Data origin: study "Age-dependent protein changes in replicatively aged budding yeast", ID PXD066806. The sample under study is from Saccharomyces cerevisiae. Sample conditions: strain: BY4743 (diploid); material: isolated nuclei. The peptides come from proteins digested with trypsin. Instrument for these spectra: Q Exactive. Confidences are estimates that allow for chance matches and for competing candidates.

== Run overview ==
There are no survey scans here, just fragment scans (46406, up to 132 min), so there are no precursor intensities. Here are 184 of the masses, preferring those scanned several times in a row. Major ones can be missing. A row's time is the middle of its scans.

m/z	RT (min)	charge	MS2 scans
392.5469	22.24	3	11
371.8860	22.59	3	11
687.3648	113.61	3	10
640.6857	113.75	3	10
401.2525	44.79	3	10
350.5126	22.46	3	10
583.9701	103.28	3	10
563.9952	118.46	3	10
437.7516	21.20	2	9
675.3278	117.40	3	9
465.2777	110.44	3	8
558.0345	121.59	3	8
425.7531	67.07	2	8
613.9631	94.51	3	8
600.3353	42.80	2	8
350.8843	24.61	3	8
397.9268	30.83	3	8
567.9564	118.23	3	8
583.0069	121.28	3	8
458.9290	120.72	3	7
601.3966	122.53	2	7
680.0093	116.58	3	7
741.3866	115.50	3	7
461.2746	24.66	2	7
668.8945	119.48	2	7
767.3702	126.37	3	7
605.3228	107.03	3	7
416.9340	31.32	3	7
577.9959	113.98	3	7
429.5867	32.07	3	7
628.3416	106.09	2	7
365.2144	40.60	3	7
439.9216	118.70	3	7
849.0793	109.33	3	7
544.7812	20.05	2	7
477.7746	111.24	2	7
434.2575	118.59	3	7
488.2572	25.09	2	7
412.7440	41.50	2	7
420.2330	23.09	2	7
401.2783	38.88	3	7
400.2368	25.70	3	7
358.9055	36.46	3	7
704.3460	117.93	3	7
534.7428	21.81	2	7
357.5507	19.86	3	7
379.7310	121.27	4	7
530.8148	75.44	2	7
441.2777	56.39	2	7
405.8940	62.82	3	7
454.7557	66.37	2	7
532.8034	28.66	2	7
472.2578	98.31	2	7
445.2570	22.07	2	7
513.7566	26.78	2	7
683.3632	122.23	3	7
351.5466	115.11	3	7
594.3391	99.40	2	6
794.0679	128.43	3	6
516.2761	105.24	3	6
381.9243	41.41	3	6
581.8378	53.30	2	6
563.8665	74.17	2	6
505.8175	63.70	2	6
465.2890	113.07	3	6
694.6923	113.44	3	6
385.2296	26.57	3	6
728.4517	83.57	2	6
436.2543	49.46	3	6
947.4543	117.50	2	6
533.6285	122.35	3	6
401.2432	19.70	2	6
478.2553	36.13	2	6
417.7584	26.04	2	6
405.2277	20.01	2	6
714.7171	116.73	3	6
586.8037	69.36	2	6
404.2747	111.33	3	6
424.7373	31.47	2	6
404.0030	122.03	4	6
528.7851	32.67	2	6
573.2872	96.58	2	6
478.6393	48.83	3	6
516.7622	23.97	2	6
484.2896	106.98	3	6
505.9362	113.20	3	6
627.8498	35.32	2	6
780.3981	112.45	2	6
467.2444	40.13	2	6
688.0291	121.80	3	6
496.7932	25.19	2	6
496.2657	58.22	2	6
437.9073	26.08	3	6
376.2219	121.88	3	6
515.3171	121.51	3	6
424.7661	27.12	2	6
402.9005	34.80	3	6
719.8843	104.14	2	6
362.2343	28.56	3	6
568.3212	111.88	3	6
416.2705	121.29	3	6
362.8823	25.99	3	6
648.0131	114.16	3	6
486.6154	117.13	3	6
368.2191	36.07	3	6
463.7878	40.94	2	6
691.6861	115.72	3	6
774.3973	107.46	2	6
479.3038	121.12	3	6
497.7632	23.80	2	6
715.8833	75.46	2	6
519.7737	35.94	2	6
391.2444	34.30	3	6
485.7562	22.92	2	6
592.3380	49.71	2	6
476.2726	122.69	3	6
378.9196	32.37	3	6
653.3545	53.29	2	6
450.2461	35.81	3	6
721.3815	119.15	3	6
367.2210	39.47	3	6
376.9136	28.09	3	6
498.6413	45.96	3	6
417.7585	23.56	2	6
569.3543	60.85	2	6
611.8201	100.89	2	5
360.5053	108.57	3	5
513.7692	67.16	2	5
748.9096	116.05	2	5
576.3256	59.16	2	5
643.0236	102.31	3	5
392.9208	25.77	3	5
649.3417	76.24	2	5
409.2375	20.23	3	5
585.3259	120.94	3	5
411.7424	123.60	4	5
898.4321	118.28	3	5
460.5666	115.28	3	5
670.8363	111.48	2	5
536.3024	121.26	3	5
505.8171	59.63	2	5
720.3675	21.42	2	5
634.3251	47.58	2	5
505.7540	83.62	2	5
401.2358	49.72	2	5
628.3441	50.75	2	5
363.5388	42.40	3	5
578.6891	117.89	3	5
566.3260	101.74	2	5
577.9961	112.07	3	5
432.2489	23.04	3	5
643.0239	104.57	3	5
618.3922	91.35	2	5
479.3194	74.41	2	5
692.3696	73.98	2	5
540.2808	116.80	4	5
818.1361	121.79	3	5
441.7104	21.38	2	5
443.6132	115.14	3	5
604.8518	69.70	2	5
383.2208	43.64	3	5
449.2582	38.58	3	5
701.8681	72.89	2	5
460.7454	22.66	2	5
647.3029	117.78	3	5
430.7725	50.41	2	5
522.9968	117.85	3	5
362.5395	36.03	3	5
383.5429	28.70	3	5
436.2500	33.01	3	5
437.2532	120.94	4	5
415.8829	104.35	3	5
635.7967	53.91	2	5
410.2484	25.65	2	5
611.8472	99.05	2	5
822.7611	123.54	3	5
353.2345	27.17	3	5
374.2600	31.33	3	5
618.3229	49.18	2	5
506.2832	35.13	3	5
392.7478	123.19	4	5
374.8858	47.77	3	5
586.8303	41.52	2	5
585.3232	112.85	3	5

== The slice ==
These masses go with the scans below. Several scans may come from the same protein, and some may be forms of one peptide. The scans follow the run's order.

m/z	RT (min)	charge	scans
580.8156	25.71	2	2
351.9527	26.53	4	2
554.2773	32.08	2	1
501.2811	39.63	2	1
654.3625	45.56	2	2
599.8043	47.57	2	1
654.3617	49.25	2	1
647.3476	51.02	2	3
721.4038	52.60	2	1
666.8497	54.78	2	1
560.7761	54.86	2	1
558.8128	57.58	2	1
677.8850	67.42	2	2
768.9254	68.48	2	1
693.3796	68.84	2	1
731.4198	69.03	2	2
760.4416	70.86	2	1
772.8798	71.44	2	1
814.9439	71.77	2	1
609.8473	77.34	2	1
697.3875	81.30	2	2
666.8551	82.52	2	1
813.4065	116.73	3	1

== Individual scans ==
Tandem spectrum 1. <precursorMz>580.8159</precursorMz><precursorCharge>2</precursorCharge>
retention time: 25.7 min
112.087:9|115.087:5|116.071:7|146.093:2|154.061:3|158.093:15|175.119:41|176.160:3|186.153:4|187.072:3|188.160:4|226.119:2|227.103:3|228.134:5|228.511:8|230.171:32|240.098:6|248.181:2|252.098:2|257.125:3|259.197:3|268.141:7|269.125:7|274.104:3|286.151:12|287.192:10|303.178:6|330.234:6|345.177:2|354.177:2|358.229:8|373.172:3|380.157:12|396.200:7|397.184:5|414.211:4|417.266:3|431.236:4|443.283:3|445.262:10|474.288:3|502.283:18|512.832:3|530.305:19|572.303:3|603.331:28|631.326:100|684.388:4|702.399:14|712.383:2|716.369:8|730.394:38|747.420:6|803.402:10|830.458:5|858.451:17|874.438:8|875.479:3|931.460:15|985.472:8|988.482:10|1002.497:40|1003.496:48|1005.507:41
Call: [TMT6plex]-GASGEVQQR
Confidence: very high
Ions assigned: 112.087 [imm. R-NH3], 158.093 [y1-NH3], 175.119 [y1], 187.072 [internal GE], 228.134 [internal VQ], 230.171 [tag ion], 257.125 [internal QQ], 259.197 [a1], 274.104 [internal SGE], 286.151 [y2-NH3], 287.192 [b1], 303.178 [y2], 330.234 [a2], 358.229 [b2], 373.172 [internal SGEV], 414.211 [y3-NH3], 417.266 [a3], 431.236 [y3], 445.262 [b3], 474.288 [a4], 502.283 [b4], 530.305 [y4], 572.303 [prec-NH3^2+], 603.331 [a5], 631.326 [b5], 702.399 [a6], 712.383 [b6-H2O], 716.369 [y6], 730.394 [b6], 803.402 [y7], 830.458 [a7], 858.451 [b7], 874.438 [y8]

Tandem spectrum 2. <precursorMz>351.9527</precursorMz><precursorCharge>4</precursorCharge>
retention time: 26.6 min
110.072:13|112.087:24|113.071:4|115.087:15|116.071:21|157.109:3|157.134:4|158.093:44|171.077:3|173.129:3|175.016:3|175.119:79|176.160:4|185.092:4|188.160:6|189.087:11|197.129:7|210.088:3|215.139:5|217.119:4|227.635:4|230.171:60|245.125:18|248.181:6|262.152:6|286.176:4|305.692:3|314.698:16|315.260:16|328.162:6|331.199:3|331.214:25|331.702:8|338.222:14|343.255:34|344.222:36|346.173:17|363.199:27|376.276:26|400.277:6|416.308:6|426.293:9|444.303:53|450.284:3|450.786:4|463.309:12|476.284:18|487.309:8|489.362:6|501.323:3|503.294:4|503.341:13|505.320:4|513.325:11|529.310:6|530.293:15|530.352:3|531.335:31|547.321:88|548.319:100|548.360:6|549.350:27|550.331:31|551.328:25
Call: none found

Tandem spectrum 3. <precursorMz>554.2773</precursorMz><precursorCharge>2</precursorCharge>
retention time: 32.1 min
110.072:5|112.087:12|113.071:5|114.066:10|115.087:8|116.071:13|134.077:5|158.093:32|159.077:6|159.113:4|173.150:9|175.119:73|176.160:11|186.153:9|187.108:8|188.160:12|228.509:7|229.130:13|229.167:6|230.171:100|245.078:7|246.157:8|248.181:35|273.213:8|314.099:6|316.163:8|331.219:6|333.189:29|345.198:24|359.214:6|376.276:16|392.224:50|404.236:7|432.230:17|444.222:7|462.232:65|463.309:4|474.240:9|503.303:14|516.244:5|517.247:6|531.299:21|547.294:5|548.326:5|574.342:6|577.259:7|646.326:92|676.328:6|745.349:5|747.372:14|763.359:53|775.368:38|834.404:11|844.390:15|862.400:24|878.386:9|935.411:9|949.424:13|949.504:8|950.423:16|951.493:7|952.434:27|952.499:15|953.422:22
Call: [TMT6plex]-DSVDESAR
Confidence: very high
Ions assigned: 112.087 [imm. R-NH3], 158.093 [y1-NH3], 159.077 [internal SA], 159.113 [internal SV-CO], 175.119 [y1], 187.108 [internal SV], 229.130 [y2-NH3], 230.171 [tag ion], 245.078 [internal DE], 246.157 [y2], 316.163 [y3-NH3], 333.189 [y3], 345.198 [b1], 404.236 [a2], 432.230 [b2], 444.222 [y4-H2O], 462.232 [y4], 503.303 [a3], 531.299 [b3], 577.259 [y5], 646.326 [b4], 676.328 [y6], 745.349 [y7-H2O], 747.372 [a5], 763.359 [y7], 775.368 [b5], 834.404 [a6], 844.390 [b6-H2O], 862.400 [b6]

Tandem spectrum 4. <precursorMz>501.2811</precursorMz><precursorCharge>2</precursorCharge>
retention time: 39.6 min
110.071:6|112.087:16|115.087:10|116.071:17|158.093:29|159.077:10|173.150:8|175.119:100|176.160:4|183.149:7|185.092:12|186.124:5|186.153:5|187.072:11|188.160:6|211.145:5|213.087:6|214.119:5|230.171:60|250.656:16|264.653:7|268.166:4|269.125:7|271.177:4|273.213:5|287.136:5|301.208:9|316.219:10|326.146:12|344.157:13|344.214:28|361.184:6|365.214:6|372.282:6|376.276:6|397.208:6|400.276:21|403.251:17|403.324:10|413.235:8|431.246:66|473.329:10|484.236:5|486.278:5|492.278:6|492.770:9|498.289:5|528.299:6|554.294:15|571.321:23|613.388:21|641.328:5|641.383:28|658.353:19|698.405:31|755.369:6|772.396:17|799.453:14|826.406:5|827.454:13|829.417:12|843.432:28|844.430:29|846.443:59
Call: [TMT6plex]-NSPLGER
Confidence: very high
Ions assigned: 112.087 [imm. R-NH3], 158.093 [y1-NH3], 159.077 [internal GE-CO], 175.119 [y1], 183.149 [internal PL-CO], 185.092 [internal SP], 187.072 [internal GE], 211.145 [internal PL], 230.171 [tag ion], 268.166 [internal PLG], 287.136 [y2-NH3], 316.219 [a1], 344.157 [y3-NH3], 344.214 [b1], 361.184 [y3], 397.208 [internal PLGE], 403.251 [a2], 413.235 [b2-H2O], 431.246 [b2], 492.278 [prec-H2O^2+], 492.770 [prec-NH3^2+], 528.299 [b3], 554.294 [y5-NH3], 571.321 [y5], 613.388 [a4], 641.328 [y6-NH3], 641.383 [b4], 658.353 [y6], 698.405 [b5], 799.453 [a6], 827.454 [b6]

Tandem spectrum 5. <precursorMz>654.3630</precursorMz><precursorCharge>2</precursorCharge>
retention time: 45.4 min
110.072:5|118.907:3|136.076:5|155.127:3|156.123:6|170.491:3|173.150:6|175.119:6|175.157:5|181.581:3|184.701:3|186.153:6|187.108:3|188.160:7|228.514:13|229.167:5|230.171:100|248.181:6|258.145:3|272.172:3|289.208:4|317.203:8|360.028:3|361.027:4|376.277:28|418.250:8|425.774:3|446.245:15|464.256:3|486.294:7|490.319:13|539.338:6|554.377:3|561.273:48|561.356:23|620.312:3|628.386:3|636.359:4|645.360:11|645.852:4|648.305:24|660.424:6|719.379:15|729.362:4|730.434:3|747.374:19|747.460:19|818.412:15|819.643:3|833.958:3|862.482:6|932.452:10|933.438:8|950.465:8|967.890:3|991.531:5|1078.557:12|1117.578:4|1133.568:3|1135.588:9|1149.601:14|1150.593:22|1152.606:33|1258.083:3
Call: [TMT6plex]-SEDSVANK[TMT6plex]
Confidence: very high
Ions assigned: 187.108 [internal SV], 230.171 [tag ion], 258.145 [internal SVA], 289.208 [a1], 317.203 [b1], 376.277 [y1], 418.250 [a2], 446.245 [b2], 490.319 [y2], 561.273 [b3], 561.356 [y3], 620.312 [a4], 645.360 [prec-H2O^2+], 645.852 [prec-NH3^2+], 648.305 [b4], 660.424 [y4], 719.379 [a5], 729.362 [b5-H2O], 730.434 [y5-NH3], 747.374 [b5], 747.460 [y5], 818.412 [b6], 862.482 [y6], 932.452 [b7], 991.531 [y7]

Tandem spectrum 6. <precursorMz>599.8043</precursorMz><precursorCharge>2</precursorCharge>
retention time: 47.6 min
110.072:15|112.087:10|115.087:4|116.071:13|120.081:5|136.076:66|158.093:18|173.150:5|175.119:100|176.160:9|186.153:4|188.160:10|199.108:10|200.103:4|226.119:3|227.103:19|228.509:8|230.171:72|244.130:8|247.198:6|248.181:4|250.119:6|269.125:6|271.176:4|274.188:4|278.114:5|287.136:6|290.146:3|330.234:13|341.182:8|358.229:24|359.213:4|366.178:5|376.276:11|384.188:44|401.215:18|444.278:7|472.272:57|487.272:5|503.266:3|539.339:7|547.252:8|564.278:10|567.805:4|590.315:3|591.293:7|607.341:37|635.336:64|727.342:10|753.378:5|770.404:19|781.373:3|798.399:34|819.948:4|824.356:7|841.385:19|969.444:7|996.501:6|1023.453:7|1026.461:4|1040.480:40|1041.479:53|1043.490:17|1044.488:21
Call: [TMT6plex]-QNYYPER
Confidence: very high
Ions assigned: 112.087 [imm. R-NH3], 136.076 [imm. Y], 158.093 [y1-NH3], 175.119 [y1], 199.108 [internal PE-CO], 227.103 [internal PE], 230.171 [tag ion], 250.119 [internal NY-CO], 278.114 [internal NY], 287.136 [y2-NH3], 330.234 [a1], 358.229 [b1], 384.188 [y3-NH3], 401.215 [y3], 444.278 [a2], 472.272 [b2], 547.252 [y4-NH3], 564.278 [y4], 591.293 [prec-NH3^2+], 607.341 [a3], 635.336 [b3], 727.342 [y5], 770.404 [a4], 781.373 [b4-NH3], 798.399 [b4], 824.356 [y6-NH3], 841.385 [y6]

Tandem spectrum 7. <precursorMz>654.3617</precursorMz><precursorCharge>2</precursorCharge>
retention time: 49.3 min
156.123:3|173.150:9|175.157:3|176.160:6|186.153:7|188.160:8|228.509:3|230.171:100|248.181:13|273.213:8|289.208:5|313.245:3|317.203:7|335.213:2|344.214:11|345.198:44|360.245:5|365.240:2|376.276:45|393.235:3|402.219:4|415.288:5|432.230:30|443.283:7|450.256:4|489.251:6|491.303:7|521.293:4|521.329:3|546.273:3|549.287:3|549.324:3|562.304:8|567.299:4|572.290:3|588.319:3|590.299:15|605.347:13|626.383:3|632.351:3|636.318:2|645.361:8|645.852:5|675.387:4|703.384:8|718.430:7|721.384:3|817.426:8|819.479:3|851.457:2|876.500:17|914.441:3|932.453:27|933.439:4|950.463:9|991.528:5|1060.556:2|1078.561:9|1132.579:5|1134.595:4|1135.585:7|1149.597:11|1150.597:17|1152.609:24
Call: [TMT6plex]-SDGTLNDK[TMT6plex]
Confidence: very high
Ions assigned: 230.171 [tag ion], 289.208 [a1], 317.203 [b1], 376.276 [y1], 432.230 [b2], 489.251 [b3], 491.303 [y2], 562.304 [a4], 572.290 [b4-H2O], 588.319 [y3-NH3], 590.299 [b4], 605.347 [y3], 645.361 [prec-H2O^2+], 645.852 [prec-NH3^2+], 675.387 [a5], 703.384 [b5], 718.430 [y4], 817.426 [b6], 819.479 [y5], 876.500 [y6], 914.441 [b7-H2O], 932.453 [b7], 991.528 [y7]

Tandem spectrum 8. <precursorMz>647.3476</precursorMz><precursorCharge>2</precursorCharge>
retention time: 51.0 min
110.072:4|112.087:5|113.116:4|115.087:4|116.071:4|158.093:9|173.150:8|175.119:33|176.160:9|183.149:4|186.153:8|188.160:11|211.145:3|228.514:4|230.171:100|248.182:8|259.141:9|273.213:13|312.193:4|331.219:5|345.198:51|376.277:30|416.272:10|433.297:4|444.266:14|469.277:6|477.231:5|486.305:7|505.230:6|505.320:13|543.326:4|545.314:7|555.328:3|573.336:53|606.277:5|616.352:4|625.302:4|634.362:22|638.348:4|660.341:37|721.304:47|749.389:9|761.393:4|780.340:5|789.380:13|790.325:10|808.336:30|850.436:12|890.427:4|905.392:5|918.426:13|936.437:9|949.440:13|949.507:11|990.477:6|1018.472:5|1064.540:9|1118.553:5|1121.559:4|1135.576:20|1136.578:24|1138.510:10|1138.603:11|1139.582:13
Call: [TMT6plex]-DVTDEEK[TMT6plex]
Confidence: very high
Ions assigned: 230.171 [tag ion], 345.198 [b1], 376.277 [y1], 416.272 [a2], 444.266 [b2], 505.320 [y2], 545.314 [b3], 616.352 [y3-H2O], 634.362 [y3], 638.348 [prec-H2O^2+], 660.341 [b4], 749.389 [y4], 761.393 [a5], 789.380 [b5], 850.436 [y5], 890.427 [a6], 918.426 [b6], 949.507 [y6]

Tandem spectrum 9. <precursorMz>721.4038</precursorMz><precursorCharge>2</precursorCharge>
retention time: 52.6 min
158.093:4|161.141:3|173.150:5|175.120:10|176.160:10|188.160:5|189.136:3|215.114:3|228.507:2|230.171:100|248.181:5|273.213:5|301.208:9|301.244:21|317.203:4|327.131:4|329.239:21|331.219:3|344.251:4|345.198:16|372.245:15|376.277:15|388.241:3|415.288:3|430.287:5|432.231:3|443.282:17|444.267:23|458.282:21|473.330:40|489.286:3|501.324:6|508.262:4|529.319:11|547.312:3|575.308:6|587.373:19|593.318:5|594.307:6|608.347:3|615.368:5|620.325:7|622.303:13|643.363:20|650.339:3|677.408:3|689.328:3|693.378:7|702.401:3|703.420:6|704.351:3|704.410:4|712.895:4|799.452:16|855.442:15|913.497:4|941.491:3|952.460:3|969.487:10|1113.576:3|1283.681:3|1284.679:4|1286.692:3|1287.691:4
Call: [TMT6plex]-VEANPDNPK[TMT6plex]
Confidence: very high
Ions assigned: 230.171 [tag ion], 301.244 [a1], 327.131 [internal NPD], 329.239 [b1], 376.277 [y1], 430.287 [a2], 458.282 [b2], 473.330 [y2], 501.324 [a3], 529.319 [b3], 587.373 [y3], 615.368 [a4], 643.363 [b4], 702.401 [y4], 712.895 [prec-NH3^2+], 799.452 [y5], 855.442 [b6], 913.497 [y6], 941.491 [a7], 952.460 [b7-NH3], 969.487 [b7], 1113.576 [y8]

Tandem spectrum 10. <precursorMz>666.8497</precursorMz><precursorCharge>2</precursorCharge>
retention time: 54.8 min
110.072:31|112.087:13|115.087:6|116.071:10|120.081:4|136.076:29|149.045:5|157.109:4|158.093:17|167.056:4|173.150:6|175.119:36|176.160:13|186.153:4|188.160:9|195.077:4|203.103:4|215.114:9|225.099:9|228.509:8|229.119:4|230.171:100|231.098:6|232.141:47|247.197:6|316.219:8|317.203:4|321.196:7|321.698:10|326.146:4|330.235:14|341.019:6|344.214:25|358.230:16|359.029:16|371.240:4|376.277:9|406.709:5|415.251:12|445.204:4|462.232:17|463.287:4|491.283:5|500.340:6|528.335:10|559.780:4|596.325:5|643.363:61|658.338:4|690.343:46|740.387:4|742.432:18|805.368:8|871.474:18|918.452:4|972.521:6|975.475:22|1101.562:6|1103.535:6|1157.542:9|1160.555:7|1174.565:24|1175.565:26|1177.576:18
Call: [TMT6plex]-QGIDVETEGR
Confidence: very high
Ions assigned: 112.087 [imm. R-NH3], 157.109 [y1-H2O], 158.093 [y1-NH3], 175.119 [y1], 203.103 [internal ET-CO], 215.114 [y2-NH3], 229.119 [internal ID], 230.171 [tag ion], 231.098 [internal ET], 232.141 [y2], 330.235 [a1], 358.230 [b1], 415.251 [b2], 445.204 [y4-NH3], 462.232 [y4], 500.340 [a3], 528.335 [b3], 643.363 [b4], 658.338 [prec-NH3^2+], 690.343 [y6], 742.432 [b5], 805.368 [y7], 871.474 [b6], 918.452 [y8], 972.521 [b7], 975.475 [y9], 1101.562 [b8]

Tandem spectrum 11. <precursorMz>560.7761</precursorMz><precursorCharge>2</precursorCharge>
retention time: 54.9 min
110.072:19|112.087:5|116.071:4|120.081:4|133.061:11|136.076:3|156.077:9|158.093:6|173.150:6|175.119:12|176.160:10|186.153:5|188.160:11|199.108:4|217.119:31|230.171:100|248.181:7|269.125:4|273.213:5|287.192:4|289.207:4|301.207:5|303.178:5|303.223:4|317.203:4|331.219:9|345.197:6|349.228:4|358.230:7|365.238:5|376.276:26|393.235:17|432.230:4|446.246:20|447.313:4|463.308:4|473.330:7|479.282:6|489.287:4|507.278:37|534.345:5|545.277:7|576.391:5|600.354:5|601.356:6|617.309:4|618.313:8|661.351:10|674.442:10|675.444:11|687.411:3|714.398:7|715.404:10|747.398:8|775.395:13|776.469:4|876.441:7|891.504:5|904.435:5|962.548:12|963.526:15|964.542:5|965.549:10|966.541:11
Call: no peptide assigned

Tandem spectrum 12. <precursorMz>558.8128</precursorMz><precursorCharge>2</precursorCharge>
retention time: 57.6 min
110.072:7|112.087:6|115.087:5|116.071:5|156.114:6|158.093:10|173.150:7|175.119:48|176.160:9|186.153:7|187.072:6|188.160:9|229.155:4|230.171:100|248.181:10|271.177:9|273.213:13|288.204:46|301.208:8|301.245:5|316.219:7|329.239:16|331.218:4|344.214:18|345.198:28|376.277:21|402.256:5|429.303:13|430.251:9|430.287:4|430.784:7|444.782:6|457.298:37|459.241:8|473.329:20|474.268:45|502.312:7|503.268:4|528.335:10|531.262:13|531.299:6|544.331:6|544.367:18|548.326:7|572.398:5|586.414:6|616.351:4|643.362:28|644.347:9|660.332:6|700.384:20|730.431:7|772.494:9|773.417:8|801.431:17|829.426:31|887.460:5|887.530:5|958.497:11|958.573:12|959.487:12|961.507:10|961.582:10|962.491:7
Call: [TMT6plex]-NLADGEIR
Confidence: very high
Ions assigned: 112.087 [imm. R-NH3], 158.093 [y1-NH3], 175.119 [y1], 230.171 [tag ion], 271.177 [y2-NH3], 288.204 [y2], 316.219 [a1], 344.214 [b1], 429.303 [a2], 457.298 [b2], 474.268 [y4], 528.335 [b3], 643.362 [b4], 660.332 [y6], 700.384 [b5], 773.417 [y7], 801.431 [a6], 829.426 [b6]

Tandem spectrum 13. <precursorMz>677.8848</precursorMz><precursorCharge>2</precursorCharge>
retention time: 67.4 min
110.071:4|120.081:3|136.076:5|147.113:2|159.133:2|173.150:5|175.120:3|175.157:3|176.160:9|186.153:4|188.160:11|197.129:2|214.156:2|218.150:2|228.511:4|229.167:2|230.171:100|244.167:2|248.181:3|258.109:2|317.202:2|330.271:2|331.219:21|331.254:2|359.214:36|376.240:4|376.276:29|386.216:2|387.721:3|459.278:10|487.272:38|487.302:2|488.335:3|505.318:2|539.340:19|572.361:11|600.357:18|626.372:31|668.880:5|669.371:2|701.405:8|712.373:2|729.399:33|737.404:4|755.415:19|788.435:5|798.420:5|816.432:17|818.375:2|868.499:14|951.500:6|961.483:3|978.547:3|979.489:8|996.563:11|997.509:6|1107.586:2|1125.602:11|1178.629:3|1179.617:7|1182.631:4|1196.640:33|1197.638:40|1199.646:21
Call: [TMT6plex]-EQLESYK[TMT6plex]
Confidence: very high
Ions assigned: 136.076 [imm. Y], 230.171 [tag ion], 331.219 [a1], 359.214 [b1], 376.276 [y1], 459.278 [a2], 487.272 [b2], 539.340 [y2], 572.361 [a3], 600.357 [b3], 626.372 [y3], 668.880 [prec-H2O^2+], 669.371 [prec-NH3^2+], 701.405 [a4], 712.373 [b4-NH3], 729.399 [b4], 737.404 [y4-H2O], 755.415 [y4], 788.435 [a5], 798.420 [b5-H2O], 816.432 [b5], 868.499 [y5], 951.500 [a6], 961.483 [b6-H2O], 978.547 [y6-H2O], 979.489 [b6], 996.563 [y6]

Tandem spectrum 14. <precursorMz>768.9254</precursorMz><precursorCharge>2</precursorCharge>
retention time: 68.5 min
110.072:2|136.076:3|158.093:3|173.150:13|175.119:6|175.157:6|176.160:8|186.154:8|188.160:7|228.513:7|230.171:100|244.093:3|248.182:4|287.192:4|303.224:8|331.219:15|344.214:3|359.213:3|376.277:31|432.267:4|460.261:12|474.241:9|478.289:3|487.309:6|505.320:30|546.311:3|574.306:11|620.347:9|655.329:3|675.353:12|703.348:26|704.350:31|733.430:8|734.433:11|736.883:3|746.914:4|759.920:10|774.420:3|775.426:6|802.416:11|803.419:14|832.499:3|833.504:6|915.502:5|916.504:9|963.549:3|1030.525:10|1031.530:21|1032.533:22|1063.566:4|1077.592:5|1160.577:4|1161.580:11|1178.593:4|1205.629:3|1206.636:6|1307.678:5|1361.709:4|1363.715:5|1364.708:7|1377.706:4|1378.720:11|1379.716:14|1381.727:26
Call: [TMT6plex]-TENEVLDEK[TMT6plex] isolated at M+2
Confidence: very high
Ions assigned: 230.171 [tag ion], 303.224 [a1], 331.219 [b1], 376.277 [y1], 432.267 [a2], 460.261 [b2], 487.309 [y2-H2O], 505.320 [y2], 546.311 [a3], 574.306 [b3], 620.347 [y3], 675.353 [a4], 703.348 [b4], 704.350 [b4 isotope], 733.430 [y4], 734.433 [y4 isotope], 774.420 [a5], 775.426 [a5 isotope], 802.416 [b5], 803.419 [b5 isotope], 832.499 [y5], 833.504 [y5 isotope], 915.502 [b6], 916.504 [b6 isotope], 1030.525 [b7], 1031.530 [b7 isotope], 1032.533 [b7 2nd isotope]

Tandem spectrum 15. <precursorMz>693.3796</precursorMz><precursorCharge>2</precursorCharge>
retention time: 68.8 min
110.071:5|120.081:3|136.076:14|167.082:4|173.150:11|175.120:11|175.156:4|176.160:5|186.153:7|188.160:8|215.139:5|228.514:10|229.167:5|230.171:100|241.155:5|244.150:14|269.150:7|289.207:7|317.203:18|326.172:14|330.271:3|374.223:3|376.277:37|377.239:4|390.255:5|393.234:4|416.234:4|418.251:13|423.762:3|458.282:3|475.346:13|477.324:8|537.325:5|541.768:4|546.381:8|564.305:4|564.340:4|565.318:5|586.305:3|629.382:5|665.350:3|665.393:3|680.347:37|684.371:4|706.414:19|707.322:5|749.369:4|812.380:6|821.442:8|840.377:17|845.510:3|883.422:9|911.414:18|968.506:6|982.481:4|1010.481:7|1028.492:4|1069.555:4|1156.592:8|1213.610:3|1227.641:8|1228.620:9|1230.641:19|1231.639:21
Call: [TMT6plex]-STFDC[Carbamidomethyl]AVK[TMT6plex]
Confidence: very high
Ions assigned: 120.081 [imm. F], 230.171 [tag ion], 289.207 [a1], 317.203 [b1], 376.277 [y1], 390.255 [a2], 418.251 [b2], 475.346 [y2], 537.325 [a3], 546.381 [y3], 565.318 [b3], 680.347 [b4], 684.371 [prec-H2O^2+], 706.414 [y4], 812.380 [a5], 821.442 [y5], 840.377 [b5], 883.422 [a6], 911.414 [b6], 968.506 [y6], 1010.481 [b7], 1069.555 [y7]

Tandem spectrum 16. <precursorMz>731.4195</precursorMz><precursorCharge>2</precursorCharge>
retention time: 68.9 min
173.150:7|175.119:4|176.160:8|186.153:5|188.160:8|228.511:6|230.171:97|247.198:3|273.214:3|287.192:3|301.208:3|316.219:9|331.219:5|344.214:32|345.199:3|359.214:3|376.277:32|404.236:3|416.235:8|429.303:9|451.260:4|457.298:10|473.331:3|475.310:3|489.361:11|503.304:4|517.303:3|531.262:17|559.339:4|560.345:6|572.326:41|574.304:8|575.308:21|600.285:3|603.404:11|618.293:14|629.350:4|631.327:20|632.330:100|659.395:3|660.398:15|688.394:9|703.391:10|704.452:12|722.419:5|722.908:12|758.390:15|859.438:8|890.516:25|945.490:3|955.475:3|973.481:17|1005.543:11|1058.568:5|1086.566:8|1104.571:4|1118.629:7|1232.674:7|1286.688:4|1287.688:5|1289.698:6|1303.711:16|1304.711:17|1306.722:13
Call: [TMT6plex]-NLDGETNLK[TMT6plex]
Confidence: very high
Ions assigned: 230.171 [tag ion], 316.219 [a1], 344.214 [b1], 376.277 [y1], 429.303 [a2], 457.298 [b2], 489.361 [y2], 572.326 [b3], 603.404 [y3], 629.350 [b4], 704.452 [y4], 722.419 [prec-H2O^2+], 722.908 [prec-NH3^2+], 758.390 [b5], 859.438 [b6], 890.516 [y6], 945.490 [a7], 955.475 [b7-H2O], 973.481 [b7], 1005.543 [y7], 1058.568 [a8], 1086.566 [b8], 1118.629 [y8]

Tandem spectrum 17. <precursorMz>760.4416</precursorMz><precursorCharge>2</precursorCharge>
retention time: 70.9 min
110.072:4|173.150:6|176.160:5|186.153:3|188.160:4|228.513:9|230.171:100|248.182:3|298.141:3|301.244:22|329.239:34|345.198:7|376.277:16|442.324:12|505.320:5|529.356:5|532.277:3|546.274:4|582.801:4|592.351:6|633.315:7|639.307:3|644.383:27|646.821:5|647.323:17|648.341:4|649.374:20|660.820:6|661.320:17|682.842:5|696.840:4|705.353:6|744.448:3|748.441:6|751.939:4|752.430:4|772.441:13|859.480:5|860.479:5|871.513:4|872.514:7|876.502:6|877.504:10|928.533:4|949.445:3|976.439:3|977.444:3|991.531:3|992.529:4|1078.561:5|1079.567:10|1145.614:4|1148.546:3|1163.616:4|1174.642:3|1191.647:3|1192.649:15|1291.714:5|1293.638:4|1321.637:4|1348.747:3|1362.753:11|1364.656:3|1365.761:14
Call: [TMT6plex]-VLSDQVGSEK[TMT6plex]
Confidence: very high
Ions assigned: 230.171 [tag ion], 301.244 [a1], 329.239 [b1], 376.277 [y1], 442.324 [b2], 505.320 [y2], 529.356 [b3], 592.351 [y3], 644.383 [b4], 649.374 [y4], 744.448 [a5], 748.441 [y5], 772.441 [b5], 859.480 [y6-NH3], 871.513 [b6], 876.502 [y6], 928.533 [b7], 991.531 [y7], 1078.561 [y8], 1191.647 [y9]

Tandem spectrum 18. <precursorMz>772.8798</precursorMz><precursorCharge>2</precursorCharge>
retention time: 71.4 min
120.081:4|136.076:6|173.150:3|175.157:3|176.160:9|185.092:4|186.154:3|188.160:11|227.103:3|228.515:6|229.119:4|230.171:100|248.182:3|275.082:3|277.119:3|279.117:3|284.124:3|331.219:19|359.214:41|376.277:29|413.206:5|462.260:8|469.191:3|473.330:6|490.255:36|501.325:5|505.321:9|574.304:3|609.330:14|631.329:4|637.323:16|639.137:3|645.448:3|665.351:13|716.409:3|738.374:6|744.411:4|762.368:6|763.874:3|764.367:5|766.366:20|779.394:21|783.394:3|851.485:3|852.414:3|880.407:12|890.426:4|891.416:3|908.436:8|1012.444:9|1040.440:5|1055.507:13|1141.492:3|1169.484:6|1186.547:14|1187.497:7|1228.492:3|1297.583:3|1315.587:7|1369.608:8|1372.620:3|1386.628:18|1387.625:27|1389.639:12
Call: [TMT6plex]-EMFENC[Carbamidomethyl]EK[TMT6plex]
Confidence: very high
Ions assigned: 120.081 [imm. F], 230.171 [tag ion], 275.082 [internal NC[Carbamidomethyl]], 277.119 [internal FE], 279.117 [internal MF], 331.219 [a1], 359.214 [b1], 376.277 [y1], 462.260 [a2], 490.255 [b2], 505.321 [y2], 609.330 [a3], 637.323 [b3], 665.351 [y3], 738.374 [a4], 762.368 [y4-NH3], 763.874 [prec-H2O^2+], 764.367 [prec-NH3^2+], 766.366 [b4], 779.394 [y4], 852.414 [a5], 880.407 [b5], 890.426 [y5-H2O], 891.416 [y5-NH3], 908.436 [y5], 1012.444 [a6], 1040.440 [b6], 1055.507 [y6], 1141.492 [a7], 1169.484 [b7], 1186.547 [y7]

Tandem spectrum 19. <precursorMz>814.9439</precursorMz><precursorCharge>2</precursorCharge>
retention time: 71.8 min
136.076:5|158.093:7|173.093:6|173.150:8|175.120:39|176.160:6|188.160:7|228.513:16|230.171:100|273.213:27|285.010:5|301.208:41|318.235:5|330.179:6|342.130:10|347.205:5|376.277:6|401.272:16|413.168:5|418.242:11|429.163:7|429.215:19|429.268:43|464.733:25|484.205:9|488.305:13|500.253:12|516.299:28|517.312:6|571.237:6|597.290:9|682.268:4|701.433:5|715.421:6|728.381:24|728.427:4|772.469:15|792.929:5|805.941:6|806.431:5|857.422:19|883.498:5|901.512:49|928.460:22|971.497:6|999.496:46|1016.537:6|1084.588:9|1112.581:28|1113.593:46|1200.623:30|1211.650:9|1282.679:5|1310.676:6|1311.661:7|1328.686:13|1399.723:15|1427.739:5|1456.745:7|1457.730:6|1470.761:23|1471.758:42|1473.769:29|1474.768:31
Call: [TMT6plex]-AQSPDEAALVATAR
Confidence: very high
Ions assigned: 158.093 [y1-NH3], 173.093 [internal AT], 175.120 [y1], 230.171 [tag ion], 273.213 [a1], 301.208 [b1], 330.179 [y3-NH3], 342.130 [internal PDE], 347.205 [y3], 401.272 [a2], 413.168 [internal PDEA], 418.242 [y4], 429.163 [internal SPDE], 429.268 [b2], 484.205 [internal PDEAA], 488.305 [a3], 516.299 [b3], 517.312 [y5], 597.290 [internal PDEAAL], 701.433 [y7], 728.381 [b5], 772.469 [y8], 805.941 [prec-H2O^2+], 806.431 [prec-NH3^2+], 857.422 [b6], 883.498 [y9-H2O], 901.512 [y9], 928.460 [b7], 971.497 [a8], 999.496 [b8], 1016.537 [y10], 1084.588 [a9], 1112.581 [b9], 1113.593 [y11], 1200.623 [y12], 1211.650 [b10], 1282.679 [b11], 1310.676 [y13-H2O], 1311.661 [y13-NH3], 1328.686 [y13]

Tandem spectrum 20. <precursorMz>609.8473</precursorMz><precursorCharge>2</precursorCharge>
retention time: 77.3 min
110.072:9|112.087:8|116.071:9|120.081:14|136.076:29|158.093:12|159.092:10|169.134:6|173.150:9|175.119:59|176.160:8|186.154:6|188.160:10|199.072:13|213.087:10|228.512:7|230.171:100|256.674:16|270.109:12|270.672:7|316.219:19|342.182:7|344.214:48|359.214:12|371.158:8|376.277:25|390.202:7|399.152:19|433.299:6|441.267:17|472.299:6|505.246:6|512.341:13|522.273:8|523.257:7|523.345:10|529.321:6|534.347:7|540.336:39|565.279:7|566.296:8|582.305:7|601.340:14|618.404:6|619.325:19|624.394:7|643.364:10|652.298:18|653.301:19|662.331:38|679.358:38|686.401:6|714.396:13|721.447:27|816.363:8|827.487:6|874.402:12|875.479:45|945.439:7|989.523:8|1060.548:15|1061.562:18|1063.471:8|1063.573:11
Call: [TMT6plex]-NPVPPFYR
Confidence: very high
Ions assigned: 112.087 [imm. R-NH3], 120.081 [imm. F], 136.076 [imm. Y], 158.093 [y1-NH3], 175.119 [y1], 230.171 [tag ion], 316.219 [a1], 342.182 [internal PPF], 344.214 [b1], 441.267 [b2], 505.246 [internal PPFY], 512.341 [a3], 540.336 [b3], 565.279 [y4-NH3], 582.305 [y4], 662.331 [y5-NH3], 679.358 [y5], 875.479 [y7]

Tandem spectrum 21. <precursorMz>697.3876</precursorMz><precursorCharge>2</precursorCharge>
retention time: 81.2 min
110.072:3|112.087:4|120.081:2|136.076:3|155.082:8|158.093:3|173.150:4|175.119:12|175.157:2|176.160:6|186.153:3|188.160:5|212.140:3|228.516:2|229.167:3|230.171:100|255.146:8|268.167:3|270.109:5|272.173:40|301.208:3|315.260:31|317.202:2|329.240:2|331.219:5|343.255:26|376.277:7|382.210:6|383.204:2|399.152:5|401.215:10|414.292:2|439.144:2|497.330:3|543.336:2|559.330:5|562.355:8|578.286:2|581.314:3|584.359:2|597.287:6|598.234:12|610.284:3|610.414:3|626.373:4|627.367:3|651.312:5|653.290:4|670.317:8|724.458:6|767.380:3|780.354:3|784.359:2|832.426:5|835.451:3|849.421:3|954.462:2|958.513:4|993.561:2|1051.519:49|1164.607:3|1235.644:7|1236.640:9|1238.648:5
Call: [TMT6plex]-IPGLNPGDEPR
Confidence: very high
Ions assigned: 112.087 [imm. R-NH3], 155.082 [internal PG], 158.093 [y1-NH3], 175.119 [y1], 230.171 [tag ion], 255.146 [y2-NH3], 268.167 [internal PGL], 270.109 [internal PGD], 272.173 [y2], 315.260 [a1], 343.255 [b1], 382.210 [internal PGLN], 383.204 [y3-H2O], 399.152 [internal PGDE], 401.215 [y3], 497.330 [b3], 610.414 [b4], 653.290 [y6-NH3], 670.317 [y6], 724.458 [b5], 784.359 [y7], 954.462 [y9], 993.561 [b8], 1051.519 [y10]

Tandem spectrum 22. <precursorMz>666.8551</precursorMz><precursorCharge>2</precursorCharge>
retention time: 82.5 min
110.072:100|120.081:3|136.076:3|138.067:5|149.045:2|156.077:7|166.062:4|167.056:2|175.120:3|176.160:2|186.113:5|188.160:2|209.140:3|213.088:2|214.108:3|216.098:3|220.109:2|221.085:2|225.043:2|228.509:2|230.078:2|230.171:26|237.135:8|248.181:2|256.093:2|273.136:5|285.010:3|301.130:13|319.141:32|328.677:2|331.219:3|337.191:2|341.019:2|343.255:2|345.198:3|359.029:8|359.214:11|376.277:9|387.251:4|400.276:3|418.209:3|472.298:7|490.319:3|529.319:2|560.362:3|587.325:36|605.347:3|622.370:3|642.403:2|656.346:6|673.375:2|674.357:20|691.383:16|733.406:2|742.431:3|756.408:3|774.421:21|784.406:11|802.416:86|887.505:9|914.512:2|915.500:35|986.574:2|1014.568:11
Call: [TMT6plex]-ELDSQIVHY
Confidence: very high
Ions assigned: 110.072 [imm. H], 136.076 [imm. Y], 209.140 [internal VH-CO], 216.098 [internal SQ], 230.171 [tag ion], 237.135 [internal VH], 301.130 [y2-H2O], 319.141 [y2], 331.219 [a1], 359.214 [b1], 418.209 [y3], 472.298 [b2], 587.325 [b3], 656.346 [b4-H2O], 674.357 [b4], 774.421 [a5], 784.406 [b5-H2O], 802.416 [b5], 887.505 [a6], 915.500 [b6], 986.574 [a7], 1014.568 [b7]

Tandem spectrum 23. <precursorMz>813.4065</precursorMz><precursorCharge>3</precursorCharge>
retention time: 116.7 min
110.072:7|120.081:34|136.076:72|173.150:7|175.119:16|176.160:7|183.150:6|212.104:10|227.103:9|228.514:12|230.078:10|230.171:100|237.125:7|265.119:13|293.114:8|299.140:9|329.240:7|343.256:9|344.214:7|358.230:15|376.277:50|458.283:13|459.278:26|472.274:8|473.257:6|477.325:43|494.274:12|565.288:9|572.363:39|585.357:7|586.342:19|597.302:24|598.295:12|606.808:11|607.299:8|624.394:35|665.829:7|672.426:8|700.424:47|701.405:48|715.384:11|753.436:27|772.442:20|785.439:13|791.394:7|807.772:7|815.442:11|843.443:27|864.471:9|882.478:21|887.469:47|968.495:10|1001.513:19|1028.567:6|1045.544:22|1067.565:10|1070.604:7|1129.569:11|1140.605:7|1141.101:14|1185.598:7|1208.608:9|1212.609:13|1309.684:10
Call: [TMT6plex]-QTLEADNQTYYEEFTK[TMT6plex]
Confidence: very high
Ions assigned: 120.081 [imm. F], 136.076 [imm. Y], 230.078 [internal DN], 230.171 [tag ion], 237.125 [internal TY-CO], 265.119 [internal TY], 293.114 [internal YE], 358.230 [b1], 376.277 [y1], 459.278 [b2], 477.325 [y2], 572.363 [b3], 624.394 [y3], 701.405 [b4], 753.436 [y4], 772.442 [b5], 864.471 [y5-H2O], 882.478 [y5], 887.469 [b6], 1001.513 [b7], 1045.544 [y6], 1129.569 [b8], 1208.608 [y7], 1212.609 [b9-H2O]

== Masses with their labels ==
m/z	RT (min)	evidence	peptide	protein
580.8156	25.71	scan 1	[TMT6plex]-GASGEVQQR	DNF1
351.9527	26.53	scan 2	unknown	-
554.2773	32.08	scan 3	[TMT6plex]-DSVDESAR	NUP192
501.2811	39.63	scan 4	[TMT6plex]-NSPLGER	TIM17
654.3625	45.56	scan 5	[TMT6plex]-SEDSVANK[TMT6plex]	MAK21
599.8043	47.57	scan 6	[TMT6plex]-QNYYPER	SEC14 (or a close relative)
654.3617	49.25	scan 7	[TMT6plex]-SDGTLNDK[TMT6plex]	MAK21
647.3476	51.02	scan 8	[TMT6plex]-DVTDEEK[TMT6plex]	CLU1
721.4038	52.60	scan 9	[TMT6plex]-VEANPDNPK[TMT6plex]	DNF1
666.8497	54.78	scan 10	[TMT6plex]-QGIDVETEGR	DNF1
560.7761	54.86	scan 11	unknown	-
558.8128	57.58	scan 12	[TMT6plex]-NLADGEIR	DNF1
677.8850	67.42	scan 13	[TMT6plex]-EQLESYK[TMT6plex]	CLU1
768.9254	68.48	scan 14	[TMT6plex]-TENEVLDEK[TMT6plex] isolated at M+2	MAK21
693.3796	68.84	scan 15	[TMT6plex]-STFDC[Carbamidomethyl]AVK[TMT6plex]	TIM17
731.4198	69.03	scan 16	[TMT6plex]-NLDGETNLK[TMT6plex]	DNF1 (or a close relative)
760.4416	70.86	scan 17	[TMT6plex]-VLSDQVGSEK[TMT6plex]	NUP192
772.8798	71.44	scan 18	[TMT6plex]-EMFENC[Carbamidomethyl]EK[TMT6plex]	SEC14
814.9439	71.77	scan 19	[TMT6plex]-AQSPDEAALVATAR	DNF1
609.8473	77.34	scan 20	[TMT6plex]-NPVPPFYR	CLU1
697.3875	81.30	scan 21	[TMT6plex]-IPGLNPGDEPR	DNF1
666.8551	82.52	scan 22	[TMT6plex]-ELDSQIVHY	CLU1
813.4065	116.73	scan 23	[TMT6plex]-QTLEADNQTYYEEFTK[TMT6plex]	MAK21

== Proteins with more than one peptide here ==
- Scans 1, 9, 10, 12, 16, 19 and 21: 7 peptides of Phospholipid-transporting ATPase DNF1 (DNF1, P32660). These scans cover residues 437-445, 489-496, 704-713, 757-765, 782-790, 796-809 and 855-865 of its 1571 residues. 1 of the peptides could also come from a close relative.
- Scans 3 and 17: 2 peptides of Nucleoporin NUP192 (NUP192, P47054). These scans cover residues 970-977 and 1416-1425 of its 1683 residues.
- Scans 4 and 15: 2 peptides of Mitochondrial import inner membrane translocase subunit TIM17 (TIM17, P39515). These scans cover residues 40-46 and 73-80 of its 158 residues.
- Scans 5, 7, 14 and 23: 4 peptides of Ribosome biogenesis protein MAK21 (MAK21, Q12176). These scans cover residues 251-266, 279-286, 482-489 and 544-552 of its 1025 residues.
- Scans 6 and 18: 2 peptides of SEC14 cytosolic factor (SEC14, P24280). These scans cover residues 74-81 and 202-208 of its 304 residues. 1 of the peptides could also come from a close relative.
- Scans 8, 13, 20 and 22: 4 peptides of Clustered mitochondria protein 1 (CLU1, Q03690). These scans cover residues 177-183, 226-233, 720-728 and 934-940 of its 1277 residues.